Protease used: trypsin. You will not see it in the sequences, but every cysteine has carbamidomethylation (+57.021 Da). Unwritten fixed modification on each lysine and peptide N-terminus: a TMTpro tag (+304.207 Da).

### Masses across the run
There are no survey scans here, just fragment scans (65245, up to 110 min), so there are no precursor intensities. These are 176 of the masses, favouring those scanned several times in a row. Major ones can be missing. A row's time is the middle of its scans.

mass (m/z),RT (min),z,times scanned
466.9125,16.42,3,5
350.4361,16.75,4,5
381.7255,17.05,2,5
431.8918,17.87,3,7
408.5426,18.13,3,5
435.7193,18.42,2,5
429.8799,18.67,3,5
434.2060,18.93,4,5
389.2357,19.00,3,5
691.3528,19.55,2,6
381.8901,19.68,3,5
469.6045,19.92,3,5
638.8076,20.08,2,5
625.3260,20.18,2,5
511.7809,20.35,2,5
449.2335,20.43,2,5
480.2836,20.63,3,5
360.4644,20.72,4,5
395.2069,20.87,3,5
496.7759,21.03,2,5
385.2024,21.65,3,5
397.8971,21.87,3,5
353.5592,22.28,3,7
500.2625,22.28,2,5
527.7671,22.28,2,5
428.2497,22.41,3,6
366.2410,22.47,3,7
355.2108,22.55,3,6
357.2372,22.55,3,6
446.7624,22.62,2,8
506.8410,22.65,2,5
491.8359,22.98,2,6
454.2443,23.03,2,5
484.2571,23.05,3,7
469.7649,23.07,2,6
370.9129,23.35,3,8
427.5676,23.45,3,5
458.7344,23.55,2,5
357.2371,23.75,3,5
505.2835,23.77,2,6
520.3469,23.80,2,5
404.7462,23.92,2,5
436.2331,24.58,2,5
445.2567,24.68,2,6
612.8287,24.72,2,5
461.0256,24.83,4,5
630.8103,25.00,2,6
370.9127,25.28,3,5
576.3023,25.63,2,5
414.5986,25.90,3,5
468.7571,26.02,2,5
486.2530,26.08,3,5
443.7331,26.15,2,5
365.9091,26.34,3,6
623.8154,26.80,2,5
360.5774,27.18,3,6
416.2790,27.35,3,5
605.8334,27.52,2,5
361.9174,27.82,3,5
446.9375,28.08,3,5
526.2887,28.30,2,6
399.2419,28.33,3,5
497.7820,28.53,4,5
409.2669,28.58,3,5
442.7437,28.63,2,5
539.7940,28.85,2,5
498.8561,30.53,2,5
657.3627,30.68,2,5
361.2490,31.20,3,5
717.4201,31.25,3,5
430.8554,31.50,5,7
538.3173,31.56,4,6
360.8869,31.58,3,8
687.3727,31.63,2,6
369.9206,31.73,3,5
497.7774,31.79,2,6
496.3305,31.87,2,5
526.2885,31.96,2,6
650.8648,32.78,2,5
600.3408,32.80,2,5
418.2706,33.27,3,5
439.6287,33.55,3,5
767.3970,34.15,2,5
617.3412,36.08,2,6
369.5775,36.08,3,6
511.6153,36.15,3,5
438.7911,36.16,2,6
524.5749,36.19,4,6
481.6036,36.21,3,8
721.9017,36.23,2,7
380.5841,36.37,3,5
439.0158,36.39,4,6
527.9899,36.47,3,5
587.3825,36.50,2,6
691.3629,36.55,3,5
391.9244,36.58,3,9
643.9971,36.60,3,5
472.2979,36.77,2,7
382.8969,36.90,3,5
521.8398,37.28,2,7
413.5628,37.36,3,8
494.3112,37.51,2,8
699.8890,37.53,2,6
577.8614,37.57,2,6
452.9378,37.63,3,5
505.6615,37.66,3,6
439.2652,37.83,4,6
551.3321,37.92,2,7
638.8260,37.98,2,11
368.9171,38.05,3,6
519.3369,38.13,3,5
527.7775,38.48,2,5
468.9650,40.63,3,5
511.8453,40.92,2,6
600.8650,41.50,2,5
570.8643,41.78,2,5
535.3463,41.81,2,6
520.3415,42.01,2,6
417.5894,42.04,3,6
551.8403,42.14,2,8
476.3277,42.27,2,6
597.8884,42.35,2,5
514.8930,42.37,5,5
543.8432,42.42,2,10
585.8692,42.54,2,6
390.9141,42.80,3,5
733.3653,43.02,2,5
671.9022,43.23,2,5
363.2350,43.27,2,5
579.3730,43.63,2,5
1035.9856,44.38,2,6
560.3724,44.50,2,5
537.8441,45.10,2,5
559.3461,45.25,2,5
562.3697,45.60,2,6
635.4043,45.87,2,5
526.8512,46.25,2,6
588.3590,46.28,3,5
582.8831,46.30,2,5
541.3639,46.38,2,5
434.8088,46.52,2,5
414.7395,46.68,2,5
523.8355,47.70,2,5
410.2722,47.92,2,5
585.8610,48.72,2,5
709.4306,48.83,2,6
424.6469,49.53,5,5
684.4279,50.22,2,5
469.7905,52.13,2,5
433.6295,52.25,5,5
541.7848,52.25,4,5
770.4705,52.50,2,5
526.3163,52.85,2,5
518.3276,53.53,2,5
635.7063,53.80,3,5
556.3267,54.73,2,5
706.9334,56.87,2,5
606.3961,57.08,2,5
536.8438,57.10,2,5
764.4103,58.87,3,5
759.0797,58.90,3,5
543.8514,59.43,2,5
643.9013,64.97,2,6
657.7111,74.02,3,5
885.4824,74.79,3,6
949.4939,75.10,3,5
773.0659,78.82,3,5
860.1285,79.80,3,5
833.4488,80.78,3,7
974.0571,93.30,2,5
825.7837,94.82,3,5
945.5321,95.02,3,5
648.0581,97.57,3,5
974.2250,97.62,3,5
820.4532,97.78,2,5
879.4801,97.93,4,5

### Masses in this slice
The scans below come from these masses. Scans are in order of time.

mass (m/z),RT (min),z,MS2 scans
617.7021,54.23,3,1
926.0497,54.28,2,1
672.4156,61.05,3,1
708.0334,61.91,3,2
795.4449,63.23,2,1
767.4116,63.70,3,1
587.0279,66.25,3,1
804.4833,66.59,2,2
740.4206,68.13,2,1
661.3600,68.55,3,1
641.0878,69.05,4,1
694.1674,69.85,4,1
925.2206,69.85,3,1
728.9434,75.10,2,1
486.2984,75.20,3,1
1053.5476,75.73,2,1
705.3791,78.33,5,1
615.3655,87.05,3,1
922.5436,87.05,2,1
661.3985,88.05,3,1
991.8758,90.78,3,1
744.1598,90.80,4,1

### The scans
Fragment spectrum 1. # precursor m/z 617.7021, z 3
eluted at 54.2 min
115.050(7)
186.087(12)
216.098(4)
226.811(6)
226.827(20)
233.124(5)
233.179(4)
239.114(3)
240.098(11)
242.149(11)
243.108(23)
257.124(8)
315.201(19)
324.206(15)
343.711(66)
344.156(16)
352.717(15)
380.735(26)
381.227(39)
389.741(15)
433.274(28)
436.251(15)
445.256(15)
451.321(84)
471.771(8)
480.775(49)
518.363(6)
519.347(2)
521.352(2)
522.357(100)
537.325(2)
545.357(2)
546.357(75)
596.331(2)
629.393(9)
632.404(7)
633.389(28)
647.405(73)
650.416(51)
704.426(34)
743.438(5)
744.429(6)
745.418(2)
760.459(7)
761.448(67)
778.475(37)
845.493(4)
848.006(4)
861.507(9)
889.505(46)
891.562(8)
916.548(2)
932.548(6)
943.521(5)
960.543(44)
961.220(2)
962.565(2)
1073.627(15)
Identified fragments: internal GG 115.050, internal GQ 186.087, internal TGG 216.098, internal LQ 242.149, internal GGQ 243.108, internal QQ 257.124, internal TGGQ 344.156, y4-NH3++ 381.227, y4++ 389.741, b2 433.274, y1 451.321, a3 518.363, y2 522.357, b3 546.357, b4-H2O 629.393, y3-H2O 632.404, y3-NH3 633.389, b4 647.405, y3 650.416, b5 704.426, b6-H2O 743.438, y4-H2O 760.459, b6 761.448, y4 778.475, a7 861.507, b7 889.505, y5 891.562, a8 932.548, b8-NH3 943.521, b8 960.543, b9 1073.627
Possible identities:
1) GALTGGQALQQAK	very strong, 99%

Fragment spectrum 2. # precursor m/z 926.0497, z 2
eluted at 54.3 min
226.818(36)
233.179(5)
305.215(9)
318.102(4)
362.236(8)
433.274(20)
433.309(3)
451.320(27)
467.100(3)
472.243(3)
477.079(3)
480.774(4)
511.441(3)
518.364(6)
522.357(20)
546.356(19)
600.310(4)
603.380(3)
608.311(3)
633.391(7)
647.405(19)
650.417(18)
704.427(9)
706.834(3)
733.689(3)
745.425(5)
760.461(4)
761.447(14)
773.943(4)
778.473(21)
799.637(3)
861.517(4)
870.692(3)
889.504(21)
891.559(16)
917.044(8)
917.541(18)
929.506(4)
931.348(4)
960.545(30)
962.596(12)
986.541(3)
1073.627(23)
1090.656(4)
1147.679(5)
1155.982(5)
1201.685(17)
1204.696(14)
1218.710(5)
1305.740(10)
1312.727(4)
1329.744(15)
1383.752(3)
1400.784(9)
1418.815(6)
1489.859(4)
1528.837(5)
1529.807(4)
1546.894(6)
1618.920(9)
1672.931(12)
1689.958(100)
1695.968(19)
The same neutral mass as scan 1, at another charge and at about the same time. Shared peaks include that scan's b7, b8, b9, y1, y2, y3, y4 and y5.
Identified fragments: tag ion 305.215, b1 362.236, b2 433.274, y1-H2O 433.309, y1 451.320, a3 518.364, y2 522.357, b3 546.356, y3-NH3 633.391, b4 647.405, y3 650.417, b5 704.427, y4-H2O 760.461, b6 761.447, y4 778.473, b7 889.504, y5 891.559, prec-H2O++ 917.044, prec-NH3++ 917.541, b8 960.545, y6 962.596, b9 1073.627, y7 1090.656, y8 1147.679, b10 1201.685, y9 1204.696, y10 1305.740, b11-NH3 1312.727, b11 1329.744, b12-NH3 1383.752, b12 1400.784, y12 1489.859
Possible identities:
1) GALTGGQALQQAK	very strong, 99%

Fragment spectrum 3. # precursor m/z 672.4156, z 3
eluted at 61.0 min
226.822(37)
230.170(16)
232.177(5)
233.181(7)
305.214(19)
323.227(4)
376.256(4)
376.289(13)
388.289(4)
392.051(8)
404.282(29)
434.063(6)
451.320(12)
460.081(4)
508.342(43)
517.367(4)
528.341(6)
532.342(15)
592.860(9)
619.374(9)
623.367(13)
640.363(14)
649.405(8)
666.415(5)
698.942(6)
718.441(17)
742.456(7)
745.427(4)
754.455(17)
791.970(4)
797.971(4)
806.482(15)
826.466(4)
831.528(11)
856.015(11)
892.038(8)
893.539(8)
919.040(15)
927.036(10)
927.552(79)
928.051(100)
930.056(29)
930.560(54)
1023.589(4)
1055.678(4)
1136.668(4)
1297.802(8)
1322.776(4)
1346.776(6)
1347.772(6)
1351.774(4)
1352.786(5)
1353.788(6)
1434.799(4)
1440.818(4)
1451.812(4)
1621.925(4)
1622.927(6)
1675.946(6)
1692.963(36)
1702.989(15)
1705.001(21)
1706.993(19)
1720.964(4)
Identified fragments: tag ion 305.214, a1 376.289, b1 404.282, y1 451.320, y2 508.342, y4++ 528.341, b2 532.342, y5++ 592.860, b3 619.374, y3 623.367, y6++ 649.405, prec-H2O+++ 666.415, y7++ 698.942, b4 718.441, y8++ 742.456, b8++ 754.455, y9-NH3++ 797.971, y9++ 806.482, b5 831.528, y4 1055.678, y6 1297.802
Possible identities:
1) VQSVLEKDGK	very strong, 99%

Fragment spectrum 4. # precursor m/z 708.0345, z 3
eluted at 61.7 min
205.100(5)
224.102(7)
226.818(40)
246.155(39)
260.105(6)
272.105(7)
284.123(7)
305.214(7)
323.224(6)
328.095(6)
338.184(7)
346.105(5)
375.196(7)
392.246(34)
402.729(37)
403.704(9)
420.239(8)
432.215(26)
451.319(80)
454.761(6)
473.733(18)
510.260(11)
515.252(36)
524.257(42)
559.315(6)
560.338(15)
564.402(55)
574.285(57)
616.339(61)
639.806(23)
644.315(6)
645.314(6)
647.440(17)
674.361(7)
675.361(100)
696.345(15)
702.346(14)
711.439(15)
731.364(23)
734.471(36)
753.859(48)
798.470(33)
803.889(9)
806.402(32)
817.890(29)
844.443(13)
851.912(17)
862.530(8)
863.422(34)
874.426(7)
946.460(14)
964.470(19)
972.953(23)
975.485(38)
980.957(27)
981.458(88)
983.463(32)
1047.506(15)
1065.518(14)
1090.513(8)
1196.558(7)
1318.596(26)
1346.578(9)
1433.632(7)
Identified fragments: internal PAD 284.123, tag ion 305.214, b1 392.246, y1 451.319, y5-H2O++ 454.761, b3 560.338, y2 564.402, y3-CH4SO 647.440, b4 675.361, y3 711.439, y4-CH4SO 734.471, y4 798.470, b5 806.402, y5-CH4SO 862.530, b6 863.422, b7-H2O 946.460, b7 964.470, b8-H2O 1047.506, b8 1065.518, b9 1196.558
Possible identities:
1) SPADMGTTMQSM[Oxidation]LK	very strong, 99%
Another precursor seems to contribute: DRLDNNDMIDQLEAR, 3+, precursor 708.02. Ions: y2 246.155, y3 375.196, y5 616.339, y6 731.364, y8 975.485, y9 1090.513, y11 1318.596, y12 1433.632

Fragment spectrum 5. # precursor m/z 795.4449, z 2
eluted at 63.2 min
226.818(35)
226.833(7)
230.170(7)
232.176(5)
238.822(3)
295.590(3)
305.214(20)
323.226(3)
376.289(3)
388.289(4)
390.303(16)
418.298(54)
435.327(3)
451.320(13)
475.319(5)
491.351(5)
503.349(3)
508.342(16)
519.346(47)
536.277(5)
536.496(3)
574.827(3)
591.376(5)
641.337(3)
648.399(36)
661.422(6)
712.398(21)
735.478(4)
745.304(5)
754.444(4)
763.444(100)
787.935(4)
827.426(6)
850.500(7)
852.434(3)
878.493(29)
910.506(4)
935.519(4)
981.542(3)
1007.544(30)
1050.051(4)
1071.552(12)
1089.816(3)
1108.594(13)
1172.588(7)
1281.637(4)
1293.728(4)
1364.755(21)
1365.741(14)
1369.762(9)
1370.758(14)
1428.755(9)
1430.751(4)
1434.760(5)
Identified fragments: tag ion 305.214, a1 390.303, b1 418.298, y1 451.320, a2 491.351, y2 508.342, b2 519.346, y7++ 536.277, y3-CH4SO 591.376, y4-CH4SO 648.399, y4 712.398, prec-CH4SO++ 763.444, y5 827.426, a5 850.500, b5 878.493, b6 935.519, y7-CH4SO 1007.544, y7 1071.552, y8-CH4SO 1108.594, y8 1172.588
Possible identities:
1) ITPFN[Deamidated]GM[Oxidation]GK	very strong, 99%

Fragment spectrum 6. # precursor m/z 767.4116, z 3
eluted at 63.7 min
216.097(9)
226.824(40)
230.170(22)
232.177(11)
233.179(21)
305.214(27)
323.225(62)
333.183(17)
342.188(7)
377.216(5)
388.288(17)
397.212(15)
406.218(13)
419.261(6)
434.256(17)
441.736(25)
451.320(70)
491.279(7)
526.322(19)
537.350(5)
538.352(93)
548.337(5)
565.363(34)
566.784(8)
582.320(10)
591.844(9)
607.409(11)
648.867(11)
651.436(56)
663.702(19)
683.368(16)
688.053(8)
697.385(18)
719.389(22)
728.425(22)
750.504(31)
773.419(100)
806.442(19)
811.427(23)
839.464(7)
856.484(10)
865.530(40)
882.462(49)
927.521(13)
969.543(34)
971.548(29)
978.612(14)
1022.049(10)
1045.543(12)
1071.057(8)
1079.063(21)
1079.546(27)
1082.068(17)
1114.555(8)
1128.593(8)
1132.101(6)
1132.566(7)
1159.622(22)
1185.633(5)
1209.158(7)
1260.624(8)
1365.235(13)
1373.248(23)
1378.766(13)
Identified fragments: tag ion 305.214, b1 419.261, y1 451.320, y2-NH3 548.337, y2 565.363, b2 582.320, b3 683.368, y3 728.425, b4 811.427, y4-NH3 839.464, y4 856.484, b5 882.462, y5 927.521, b7-H2O 1114.555, b7 1132.566, b8 1260.624
Possible identities:
1) NYTQAYSQIAQYNK	very strong, 99%

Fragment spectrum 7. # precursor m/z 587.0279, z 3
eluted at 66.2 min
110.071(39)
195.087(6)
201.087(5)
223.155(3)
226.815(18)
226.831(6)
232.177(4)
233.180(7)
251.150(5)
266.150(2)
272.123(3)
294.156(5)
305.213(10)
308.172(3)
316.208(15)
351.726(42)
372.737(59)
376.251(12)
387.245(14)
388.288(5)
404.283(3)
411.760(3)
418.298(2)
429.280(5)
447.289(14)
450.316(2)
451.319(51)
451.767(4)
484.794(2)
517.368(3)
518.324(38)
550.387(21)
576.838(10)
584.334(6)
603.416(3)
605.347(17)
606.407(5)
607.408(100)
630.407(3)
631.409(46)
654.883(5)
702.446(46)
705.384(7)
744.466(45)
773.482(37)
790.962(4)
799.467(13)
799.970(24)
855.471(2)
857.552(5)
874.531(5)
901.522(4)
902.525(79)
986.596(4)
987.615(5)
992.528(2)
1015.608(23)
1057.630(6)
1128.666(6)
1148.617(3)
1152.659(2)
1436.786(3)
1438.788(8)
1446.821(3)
Identified fragments: imm H 110.071, internal HG 195.087, internal AE 201.087, internal IH-CO 223.155, internal IH 251.150, internal AAE 272.123, internal HGV 294.156, tag ion 305.213, internal IHG 308.172, y4++ 372.737, b1 376.251, y5++ 429.280, b2 447.289, y1 451.319, y6-H2O++ 484.794, b3 518.324, y2 550.387, b9++ 576.838, a4 603.416, b10++ 605.347, y3 607.408, b4 631.409, b11++ 654.883, b5 702.446, y4 744.466, b6 773.482, y5 857.552, a7 874.531, b7 902.525, y6 986.596, a8 987.615, b8 1015.608, y7 1057.630, y8 1128.666, b9 1152.659
Possible identities:
1) AAALAAEIHGVK	very strong, 99%

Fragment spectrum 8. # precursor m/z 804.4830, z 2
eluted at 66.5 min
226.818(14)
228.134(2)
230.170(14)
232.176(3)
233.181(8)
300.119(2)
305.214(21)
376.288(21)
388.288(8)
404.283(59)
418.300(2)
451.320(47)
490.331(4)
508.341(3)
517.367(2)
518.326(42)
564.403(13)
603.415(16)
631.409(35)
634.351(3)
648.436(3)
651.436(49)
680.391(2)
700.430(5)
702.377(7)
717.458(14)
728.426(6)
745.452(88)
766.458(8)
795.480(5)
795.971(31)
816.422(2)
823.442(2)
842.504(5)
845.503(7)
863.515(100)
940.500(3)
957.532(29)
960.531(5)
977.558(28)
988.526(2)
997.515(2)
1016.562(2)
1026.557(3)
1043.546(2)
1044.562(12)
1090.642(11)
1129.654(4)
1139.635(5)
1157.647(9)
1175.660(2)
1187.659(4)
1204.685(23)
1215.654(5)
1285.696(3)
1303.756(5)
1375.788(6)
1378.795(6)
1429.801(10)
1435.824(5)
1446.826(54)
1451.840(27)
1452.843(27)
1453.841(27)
Identified fragments: internal NL 228.134, internal PDS 300.119, tag ion 305.214, a1 376.288, b1 404.283, y1 451.320, a2 490.331, b2 518.326, y2 564.403, a3 603.415, b3 631.409, y3 651.436, a4 717.458, b4-NH3 728.426, b4 745.452, y4 766.458, prec-H2O++ 795.480, prec-NH3++ 795.971, b5 842.504, y5-H2O 845.503, y5 863.515, b6-NH3 940.500, b6 957.532, y6-NH3 960.531, y6 977.558, a7 1016.562, b7-H2O 1026.557, b7 1044.562, y7 1090.642, a8 1129.654, b8-H2O 1139.635, b8 1157.647, y8-NH3 1187.659, y8 1204.685
Possible identities:
1) VNLNPDSLK	very strong, 99%

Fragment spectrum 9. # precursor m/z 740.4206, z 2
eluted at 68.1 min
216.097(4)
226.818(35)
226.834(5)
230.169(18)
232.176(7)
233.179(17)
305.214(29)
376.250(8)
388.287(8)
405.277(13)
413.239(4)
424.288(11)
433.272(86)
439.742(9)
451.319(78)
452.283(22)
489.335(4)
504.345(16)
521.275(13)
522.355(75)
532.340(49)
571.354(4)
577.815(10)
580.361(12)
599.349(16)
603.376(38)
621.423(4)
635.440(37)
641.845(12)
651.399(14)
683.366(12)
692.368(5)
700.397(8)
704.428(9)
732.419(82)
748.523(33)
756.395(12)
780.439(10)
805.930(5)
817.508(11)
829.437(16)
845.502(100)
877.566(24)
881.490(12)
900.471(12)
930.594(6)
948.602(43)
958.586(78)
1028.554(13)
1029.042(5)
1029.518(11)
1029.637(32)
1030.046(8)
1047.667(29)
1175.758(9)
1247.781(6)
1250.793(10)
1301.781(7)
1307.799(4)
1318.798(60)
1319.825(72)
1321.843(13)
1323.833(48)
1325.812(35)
Identified fragments: tag ion 305.214, a1 424.288, y1 451.319, b1 452.283, a2 571.354, y2 580.361, b2 599.349, y3 651.399, b3 700.397, y4 780.439, b4 829.437, y5 881.490, b5 900.471, y6 1028.554, b6 1029.518
Possible identities:
1) FFTEAEK	very strong, 99%

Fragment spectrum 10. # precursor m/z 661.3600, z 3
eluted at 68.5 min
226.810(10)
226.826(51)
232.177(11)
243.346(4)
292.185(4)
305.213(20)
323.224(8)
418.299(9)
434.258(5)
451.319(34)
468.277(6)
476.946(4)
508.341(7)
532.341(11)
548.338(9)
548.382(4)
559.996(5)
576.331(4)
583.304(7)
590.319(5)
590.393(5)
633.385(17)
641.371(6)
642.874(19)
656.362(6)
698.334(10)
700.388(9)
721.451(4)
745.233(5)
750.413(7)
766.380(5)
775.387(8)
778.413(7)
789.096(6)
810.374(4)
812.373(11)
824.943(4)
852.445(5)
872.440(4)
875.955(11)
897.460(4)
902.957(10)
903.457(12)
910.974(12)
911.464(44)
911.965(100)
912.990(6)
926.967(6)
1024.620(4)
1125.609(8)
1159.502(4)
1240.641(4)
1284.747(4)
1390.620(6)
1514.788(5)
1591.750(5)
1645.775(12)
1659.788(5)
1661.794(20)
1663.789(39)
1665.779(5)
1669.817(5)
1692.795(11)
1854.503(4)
Identified fragments: tag ion 305.213, y1 451.319, b1 468.277, b2 583.304, y2-NH3 590.393, y8++ 642.874, b3 698.334, y9++ 700.388, b10++ 766.380, b4 812.373, b7-H2O 1159.502, y8 1284.747, y10 1514.788
Possible identities:
1) YDDNFMSVVRK	very strong, 99%

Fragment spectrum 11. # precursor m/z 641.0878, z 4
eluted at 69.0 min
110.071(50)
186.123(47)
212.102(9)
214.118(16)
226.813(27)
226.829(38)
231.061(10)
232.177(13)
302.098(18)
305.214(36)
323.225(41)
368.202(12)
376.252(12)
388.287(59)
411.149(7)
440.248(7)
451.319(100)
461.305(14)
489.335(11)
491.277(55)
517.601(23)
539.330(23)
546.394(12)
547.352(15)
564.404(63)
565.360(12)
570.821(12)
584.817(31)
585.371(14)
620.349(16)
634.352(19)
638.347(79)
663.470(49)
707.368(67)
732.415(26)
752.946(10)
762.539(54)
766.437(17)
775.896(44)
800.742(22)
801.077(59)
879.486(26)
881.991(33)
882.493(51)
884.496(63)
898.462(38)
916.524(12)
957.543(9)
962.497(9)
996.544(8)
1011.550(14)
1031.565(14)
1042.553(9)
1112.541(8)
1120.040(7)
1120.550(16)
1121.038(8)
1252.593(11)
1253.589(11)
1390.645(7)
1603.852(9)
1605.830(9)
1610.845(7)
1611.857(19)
Identified fragments: imm H 110.071, tag ion 305.214, b1 376.252, b2 491.277, y10+++ 517.601, b3 638.347, y9++ 707.368, y10++ 775.896, b5 898.462, y13++ 962.497, b6 1011.550
Possible identities:
1) ADFPYLHGFTKEEQDR	strong, 90%

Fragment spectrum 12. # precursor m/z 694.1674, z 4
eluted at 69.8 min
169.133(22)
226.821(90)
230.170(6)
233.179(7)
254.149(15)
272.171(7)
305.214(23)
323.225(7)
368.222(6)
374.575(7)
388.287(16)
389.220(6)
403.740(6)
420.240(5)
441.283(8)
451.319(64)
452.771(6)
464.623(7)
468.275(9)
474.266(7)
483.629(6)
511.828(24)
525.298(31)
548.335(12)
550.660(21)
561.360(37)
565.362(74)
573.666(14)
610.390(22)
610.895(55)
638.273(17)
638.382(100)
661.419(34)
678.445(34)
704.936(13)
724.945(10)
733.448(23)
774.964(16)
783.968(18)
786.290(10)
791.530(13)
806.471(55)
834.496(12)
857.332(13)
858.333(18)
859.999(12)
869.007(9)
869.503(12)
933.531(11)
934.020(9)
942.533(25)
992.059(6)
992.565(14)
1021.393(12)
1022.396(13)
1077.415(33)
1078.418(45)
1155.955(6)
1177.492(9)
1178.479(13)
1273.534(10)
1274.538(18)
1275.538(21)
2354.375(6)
Identified fragments: tag ion 305.214, b1 420.240, y1 451.319, b4++ 511.828, y2-NH3 548.335, b5++ 561.360, y2 565.362, b6++ 610.895, b7++ 661.419, y3 678.445, b8++ 704.936, b9++ 733.448, b10-H2O++ 774.964, b10++ 783.968, y4 791.530, b11++ 834.496, b12-H2O++ 869.007, b12-NH3++ 869.503, b13-H2O++ 933.531, b13-NH3++ 934.020, b13++ 942.533, b14++ 992.059, b14++ isotope 992.565
Possible identities:
1) DKAVVVTSGTTSEVLLNK	very strong, 99%

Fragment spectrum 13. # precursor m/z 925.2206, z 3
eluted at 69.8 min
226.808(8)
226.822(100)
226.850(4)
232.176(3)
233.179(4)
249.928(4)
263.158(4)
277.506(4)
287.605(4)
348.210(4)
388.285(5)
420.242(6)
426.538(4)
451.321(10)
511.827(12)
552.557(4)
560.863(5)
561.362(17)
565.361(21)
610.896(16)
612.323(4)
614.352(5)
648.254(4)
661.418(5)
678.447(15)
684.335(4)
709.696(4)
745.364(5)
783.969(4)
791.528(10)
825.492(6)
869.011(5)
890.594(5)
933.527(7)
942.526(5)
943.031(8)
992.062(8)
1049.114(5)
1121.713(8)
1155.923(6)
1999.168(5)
The same neutral mass as scan 12, at another charge and at about the same time. Recurring here: that scan's b7++, b10++, b13++, b14++, y1, y2, y3 and y4.
Identified fragments: b1 420.242, y1 451.321, b4++ 511.827, b5++ 561.362, y2 565.361, b6++ 610.896, b7++ 661.418, y3 678.447, b10++ 783.969, y4 791.528, b11-H2O++ 825.492, b12-H2O++ 869.011, y5 890.594, b13-H2O++ 933.527, b13++ 942.526, b13++ isotope 943.031, b14++ 992.062, b5 1121.713
Possible identities:
1) DKAVVVTSGTTSEVLLNK	very strong, 99%

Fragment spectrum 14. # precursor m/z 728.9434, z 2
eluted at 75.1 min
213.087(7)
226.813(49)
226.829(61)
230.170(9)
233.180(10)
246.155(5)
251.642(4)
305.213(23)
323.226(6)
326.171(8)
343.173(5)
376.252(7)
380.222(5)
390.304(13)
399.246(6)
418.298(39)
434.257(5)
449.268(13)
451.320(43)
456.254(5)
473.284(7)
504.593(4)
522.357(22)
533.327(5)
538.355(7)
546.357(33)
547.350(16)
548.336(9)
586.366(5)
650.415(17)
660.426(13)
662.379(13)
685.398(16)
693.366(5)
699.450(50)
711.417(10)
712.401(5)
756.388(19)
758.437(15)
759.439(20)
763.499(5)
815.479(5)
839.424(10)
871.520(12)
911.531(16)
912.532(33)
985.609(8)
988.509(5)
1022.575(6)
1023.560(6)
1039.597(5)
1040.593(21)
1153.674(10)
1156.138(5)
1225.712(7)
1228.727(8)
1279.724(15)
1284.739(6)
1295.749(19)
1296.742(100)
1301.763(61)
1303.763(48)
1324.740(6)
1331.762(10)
Identified fragments: y2 246.155, tag ion 305.213, internal PDL 326.171, y3-NH3 343.173, a1 390.304, b1 418.298, y4-NH3 456.254, y4 473.284, b2 546.357, y5 586.366, y6 699.450, b4 758.437, b5 871.520, y8 911.531, y9 1039.597
Possible identities:
1) LQPDLILNAR	strong, 90%
2) IQPDLILNAR	very weak, 5%
These differ only by I and L, which have the same mass.

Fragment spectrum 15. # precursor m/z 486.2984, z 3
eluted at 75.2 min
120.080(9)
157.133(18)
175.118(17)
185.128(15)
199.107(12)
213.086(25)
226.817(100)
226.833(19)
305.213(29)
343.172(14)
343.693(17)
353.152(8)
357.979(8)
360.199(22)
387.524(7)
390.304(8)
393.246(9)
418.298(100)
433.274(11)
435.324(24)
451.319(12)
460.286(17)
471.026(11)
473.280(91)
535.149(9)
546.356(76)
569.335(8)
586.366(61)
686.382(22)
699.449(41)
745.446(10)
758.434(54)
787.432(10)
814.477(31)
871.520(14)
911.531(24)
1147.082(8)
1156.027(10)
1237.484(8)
Same neutral mass as scan 14, at another charge and at about the same time. The peaks in common include scan 14's b1, b2, b4, b5, y4, y5, y6 and y8.
Identified fragments: y1 175.118, internal PD 213.086, tag ion 305.213, y3-NH3 343.172, y3 360.199, a1 390.304, b1 418.298, y4 473.280, b2 546.356, y5-NH3 569.335, y5 586.366, y6 699.449, b4 758.434, y7 814.477, b5 871.520, y8 911.531
Possible identities:
1) LQPDLILNAR	strong, 90%
2) IQPDLILNAR	very weak, 5%
These differ only by I and L, which have the same mass.

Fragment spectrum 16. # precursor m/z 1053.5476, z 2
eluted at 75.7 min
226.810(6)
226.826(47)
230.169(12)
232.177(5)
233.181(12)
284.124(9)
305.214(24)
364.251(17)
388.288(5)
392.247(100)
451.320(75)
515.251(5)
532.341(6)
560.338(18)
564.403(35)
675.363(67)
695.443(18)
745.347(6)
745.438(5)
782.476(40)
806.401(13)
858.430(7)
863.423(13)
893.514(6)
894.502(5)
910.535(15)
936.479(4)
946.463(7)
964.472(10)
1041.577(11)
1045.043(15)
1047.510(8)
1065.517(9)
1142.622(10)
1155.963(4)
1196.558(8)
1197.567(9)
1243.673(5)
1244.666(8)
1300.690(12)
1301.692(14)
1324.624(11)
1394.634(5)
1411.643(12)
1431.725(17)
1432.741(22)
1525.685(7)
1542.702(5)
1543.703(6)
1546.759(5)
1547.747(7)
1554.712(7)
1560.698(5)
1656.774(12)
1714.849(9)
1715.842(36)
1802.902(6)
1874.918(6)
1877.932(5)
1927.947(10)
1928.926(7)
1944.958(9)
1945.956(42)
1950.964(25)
Compared with scan 4, this peptide measures about 16.00 Da lighter. The peaks in common include that scan's b4, b5, b6, b7, b8, b9, y1 and y2. Shifted by that mass: that scan's y3 to 695.443, y4 to 782.476.
Identified fragments: internal PAD 284.124, tag ion 305.214, a1 364.251, b1 392.247, y1 451.320, a3 532.341, b3 560.338, y2 564.403, b4 675.363, y3 695.443, y4 782.476, b5 806.401, b6 863.423, y5-NH3 893.514, y5 910.535, a7 936.479, b7-H2O 946.463, b7 964.472, y6 1041.577, prec-NH3++ 1045.043, b8-H2O 1047.510, b8 1065.517, y7 1142.622, b9 1196.558, b9 isotope 1197.567, y8 1243.673, y9 1300.690, y9 isotope 1301.692, b10 1324.624, b11-NH3 1394.634, b11 1411.643, y10 1431.725, y10 isotope 1432.741, b12 1542.702, b12 isotope 1543.703, y11 1546.759, y13 1714.849
Possible identities:
1) SPADMGTTMQSMLK	very strong, 99%

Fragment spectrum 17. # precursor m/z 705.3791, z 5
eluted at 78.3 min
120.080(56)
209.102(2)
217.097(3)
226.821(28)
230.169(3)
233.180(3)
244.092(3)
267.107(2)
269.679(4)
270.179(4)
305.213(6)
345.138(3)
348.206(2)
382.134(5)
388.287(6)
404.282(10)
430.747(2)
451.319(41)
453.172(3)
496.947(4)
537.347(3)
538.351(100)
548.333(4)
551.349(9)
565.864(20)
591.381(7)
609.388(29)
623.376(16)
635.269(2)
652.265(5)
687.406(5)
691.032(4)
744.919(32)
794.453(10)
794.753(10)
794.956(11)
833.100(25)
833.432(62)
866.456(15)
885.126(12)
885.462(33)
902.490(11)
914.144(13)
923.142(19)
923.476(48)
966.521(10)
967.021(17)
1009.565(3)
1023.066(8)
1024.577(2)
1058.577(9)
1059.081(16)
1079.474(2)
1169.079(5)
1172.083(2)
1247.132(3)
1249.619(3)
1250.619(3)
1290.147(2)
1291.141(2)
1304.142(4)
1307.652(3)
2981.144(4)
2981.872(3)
Identified fragments: imm F 120.080, internal AH 209.102, internal DQ 244.092, internal HE 267.107, y2++ 269.679, tag ion 305.213, internal TDQ 345.138, internal HED 382.134, b1 404.282, y1 451.319, internal AHED 453.172, y2 538.351, internal KD 548.333, b2 551.349, b4++ 565.864, y3-H2O 591.381, y3 609.388, b5++ 623.376, b6++ 687.406, b7++ 744.919, b8++ 794.453, b15+++ 794.753, b8++ isotope 794.956, b16+++ 833.100, b16+++ isotope 833.432, b18+++ 885.126, b18+++ isotope 885.462, b10++ 902.490, b19+++ 923.142, b19+++ isotope 923.476, b11++ 966.521, b11++ isotope 967.021, y7-NH3 1009.565, b12++ 1023.066, b13++ 1058.577, b13++ isotope 1059.081
Possible identities:
1) VFFKDQDVTDQIAHEDVGNFASK	very strong, 99%

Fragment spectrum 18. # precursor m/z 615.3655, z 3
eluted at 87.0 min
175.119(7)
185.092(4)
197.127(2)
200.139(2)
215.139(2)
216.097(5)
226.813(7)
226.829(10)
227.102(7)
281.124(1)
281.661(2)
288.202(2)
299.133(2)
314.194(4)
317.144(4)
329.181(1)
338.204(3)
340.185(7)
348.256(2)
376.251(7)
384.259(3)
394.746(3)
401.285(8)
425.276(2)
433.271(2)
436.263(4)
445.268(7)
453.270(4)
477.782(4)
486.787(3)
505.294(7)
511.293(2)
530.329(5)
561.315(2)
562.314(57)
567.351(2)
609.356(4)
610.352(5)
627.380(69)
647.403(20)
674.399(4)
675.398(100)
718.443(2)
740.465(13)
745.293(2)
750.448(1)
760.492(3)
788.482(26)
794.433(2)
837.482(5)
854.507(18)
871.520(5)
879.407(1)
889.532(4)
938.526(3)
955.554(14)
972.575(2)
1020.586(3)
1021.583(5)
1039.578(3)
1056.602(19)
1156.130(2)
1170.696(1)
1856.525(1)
Identified fragments: y1 175.119, internal IT-H2O 197.127, internal IT 215.139, internal TN 216.097, internal PE 227.102, y2 288.202, internal TTN-H2O 299.133, y5++ 314.194, internal TTN 317.144, internal TNL 329.181, internal LPE 340.185, a1 348.256, b1 376.251, y3-NH3 384.259, y3 401.285, internal LPEL 453.270, b2 505.294, y4 530.329, b3 562.314, prec-H2O+++ 609.356, y5-NH3 610.352, y5 627.380, a4 647.403, b4 675.398, y6 740.465, a5 760.492, b5 788.482, y7-NH3 837.482, y7 854.507, b6-H2O 871.520, b6 889.532, y8-NH3 938.526, y8 955.554, b7-H2O 972.575, y9-NH3 1039.578, y9 1056.602
Possible identities:
1) AEGLITTNLPELLR	very strong, 99%

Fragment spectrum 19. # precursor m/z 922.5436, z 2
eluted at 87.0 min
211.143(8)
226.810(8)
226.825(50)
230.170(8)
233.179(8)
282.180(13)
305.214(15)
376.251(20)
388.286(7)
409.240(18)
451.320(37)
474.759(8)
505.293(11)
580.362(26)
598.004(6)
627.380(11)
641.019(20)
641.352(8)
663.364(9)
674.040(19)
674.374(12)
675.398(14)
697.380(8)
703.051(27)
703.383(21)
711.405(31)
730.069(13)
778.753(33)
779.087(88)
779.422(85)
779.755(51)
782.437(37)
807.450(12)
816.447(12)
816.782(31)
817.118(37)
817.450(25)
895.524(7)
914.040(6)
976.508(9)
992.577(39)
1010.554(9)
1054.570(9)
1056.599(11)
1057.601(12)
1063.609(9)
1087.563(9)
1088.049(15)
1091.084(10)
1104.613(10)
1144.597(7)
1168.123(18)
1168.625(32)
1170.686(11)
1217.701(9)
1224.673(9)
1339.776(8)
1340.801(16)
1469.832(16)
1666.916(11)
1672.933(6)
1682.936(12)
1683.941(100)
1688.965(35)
The same neutral mass as scan 18, at another charge and at about the same time. Shared peaks include that scan's b1, b2, b4, y5 and y9.
Identified fragments: tag ion 305.214, b1 376.251, b2 505.293, y5 627.380, b4 675.398, prec-NH3++ 914.040, y9 1056.599, y9 isotope 1057.601, b8 1104.613, b9 1217.701, y12 1339.776
Possible identities:
1) AEGLITTNLPELLR	strong, 90%

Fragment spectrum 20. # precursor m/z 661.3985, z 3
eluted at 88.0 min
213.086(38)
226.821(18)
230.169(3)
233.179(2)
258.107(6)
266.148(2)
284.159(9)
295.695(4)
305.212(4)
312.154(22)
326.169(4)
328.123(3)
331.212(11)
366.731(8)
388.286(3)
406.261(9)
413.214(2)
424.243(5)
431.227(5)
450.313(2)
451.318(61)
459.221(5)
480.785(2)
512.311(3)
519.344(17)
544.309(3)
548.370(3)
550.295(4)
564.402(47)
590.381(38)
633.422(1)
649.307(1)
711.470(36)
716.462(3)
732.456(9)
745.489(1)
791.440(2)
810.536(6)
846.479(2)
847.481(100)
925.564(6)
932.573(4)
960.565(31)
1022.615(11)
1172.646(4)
Identified fragments: internal PD 213.086, internal AAD 258.107, tag ion 305.212, internal PDV 312.154, internal DLP 326.169, b1 406.261, y1 451.318, internal PDVF 459.221, b2 519.344, y2 564.402, b3 590.381, y3 711.470, b5 732.456, y4 810.536, b6 847.481, y5 925.564, a7 932.573, b7 960.565, y6 1022.615, b9 1172.646
Possible identities:
1) TIAAADLPDVFLK	very strong, 99%

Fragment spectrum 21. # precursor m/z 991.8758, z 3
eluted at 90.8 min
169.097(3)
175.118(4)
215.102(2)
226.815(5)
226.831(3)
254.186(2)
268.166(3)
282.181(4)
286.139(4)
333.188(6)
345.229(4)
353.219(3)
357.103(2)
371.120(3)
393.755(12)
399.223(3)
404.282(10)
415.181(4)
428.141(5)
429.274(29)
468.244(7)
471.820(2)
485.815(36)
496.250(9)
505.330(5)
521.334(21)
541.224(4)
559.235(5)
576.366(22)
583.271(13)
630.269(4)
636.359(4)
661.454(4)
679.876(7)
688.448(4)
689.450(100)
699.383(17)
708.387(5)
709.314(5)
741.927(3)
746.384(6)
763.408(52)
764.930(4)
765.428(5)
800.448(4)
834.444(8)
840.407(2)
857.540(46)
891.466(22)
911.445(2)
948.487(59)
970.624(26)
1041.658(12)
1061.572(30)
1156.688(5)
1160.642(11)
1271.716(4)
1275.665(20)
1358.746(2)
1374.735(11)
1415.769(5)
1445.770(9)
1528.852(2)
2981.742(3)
Identified fragments: internal PA 169.097, y1 175.118, internal VD 215.102, internal PGI 268.166, internal ALP 282.181, internal AVD 286.139, y3 333.188, internal ALPA 353.219, internal LAVD 399.223, b1 404.282, internal IADD 415.181, internal PAIAD 468.244, y4 496.250, b2 505.330, b3 576.366, internal PAIADD 583.271, a4 661.454, b4 689.450, y7-NH3 746.384, y7 763.408, y8 834.444, b6 857.540, y9 891.466, y10 948.487, b7 970.624, b8 1041.658, y11 1061.572, b9 1156.688, y12 1160.642, b10 1271.716, y13 1275.665, b11 1358.746, y14 1374.735, b12 1415.769, y15 1445.770, b13 1528.852
Possible identities:
1) VTALPAIADDSGLAVDVLGGAPGIYSAR	very strong, 99%

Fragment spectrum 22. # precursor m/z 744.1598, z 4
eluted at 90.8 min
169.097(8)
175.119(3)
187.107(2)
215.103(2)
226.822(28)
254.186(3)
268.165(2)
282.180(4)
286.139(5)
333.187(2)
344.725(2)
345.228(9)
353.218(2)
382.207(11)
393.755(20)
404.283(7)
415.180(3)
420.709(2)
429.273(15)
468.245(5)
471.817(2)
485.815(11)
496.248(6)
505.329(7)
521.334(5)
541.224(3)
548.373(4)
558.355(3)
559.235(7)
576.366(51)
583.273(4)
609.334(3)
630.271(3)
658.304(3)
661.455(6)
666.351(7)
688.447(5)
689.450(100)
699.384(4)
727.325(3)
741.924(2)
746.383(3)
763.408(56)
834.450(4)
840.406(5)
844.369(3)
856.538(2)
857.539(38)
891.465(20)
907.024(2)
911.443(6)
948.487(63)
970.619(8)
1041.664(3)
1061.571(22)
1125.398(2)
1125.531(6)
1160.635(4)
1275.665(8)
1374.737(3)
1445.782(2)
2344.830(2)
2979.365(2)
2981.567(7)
Same neutral mass as scan 21, at another charge and at about the same time. Shared peaks include that scan's y8, y9, y10, y11, y12, y13, y14 and y15.
Identified fragments: internal PA 169.097, y1 175.119, internal VD-CO 187.107, internal VD 215.103, internal PGI 268.165, internal ALP 282.180, internal AVD 286.139, y3 333.187, internal ALPA 353.218, y7++ 382.207, b1 404.283, internal IADD 415.180, internal PAIAD 468.245, y4 496.248, b2 505.329, a3 548.373, b3-H2O 558.355, b3 576.366, internal PAIADD 583.273, y5 609.334, a4 661.455, y6 666.351, b4 689.450, y7-NH3 746.383, y7 763.408, y8 834.450, b6 857.539, y9 891.465, y10 948.487, b7 970.619, b8 1041.664, y11 1061.571, y12 1160.635, y13 1275.665, y14 1374.737, y15 1445.782
Possible identities:
1) VTALPAIADDSGLAVDVLGGAPGIYSAR	very strong, 99%

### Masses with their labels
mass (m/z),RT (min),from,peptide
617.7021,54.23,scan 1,GALTGGQALQQAK
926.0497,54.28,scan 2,GALTGGQALQQAK
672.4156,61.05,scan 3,VQSVLEKDGK
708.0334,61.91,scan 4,SPADMGTTMQSM[Oxidation]LK
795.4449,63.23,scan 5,ITPFN[Deamidated]GM[Oxidation]GK
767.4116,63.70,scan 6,NYTQAYSQIAQYNK
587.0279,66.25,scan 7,AAALAAEIHGVK
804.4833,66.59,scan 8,VNLNPDSLK
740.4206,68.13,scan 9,FFTEAEK
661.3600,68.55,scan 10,YDDNFMSVVRK
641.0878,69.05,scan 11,ADFPYLHGFTKEEQDR
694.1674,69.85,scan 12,DKAVVVTSGTTSEVLLNK
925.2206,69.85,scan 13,DKAVVVTSGTTSEVLLNK
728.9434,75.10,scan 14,LQPDLILNAR
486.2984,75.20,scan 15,LQPDLILNAR
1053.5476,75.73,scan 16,SPADMGTTMQSMLK
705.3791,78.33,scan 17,VFFKDQDVTDQIAHEDVGNFASK
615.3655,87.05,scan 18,AEGLITTNLPELLR
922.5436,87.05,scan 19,AEGLITTNLPELLR
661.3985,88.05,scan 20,TIAAADLPDVFLK
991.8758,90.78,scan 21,VTALPAIADDSGLAVDVLGGAPGIYSAR
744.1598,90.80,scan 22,VTALPAIADDSGLAVDVLGGAPGIYSAR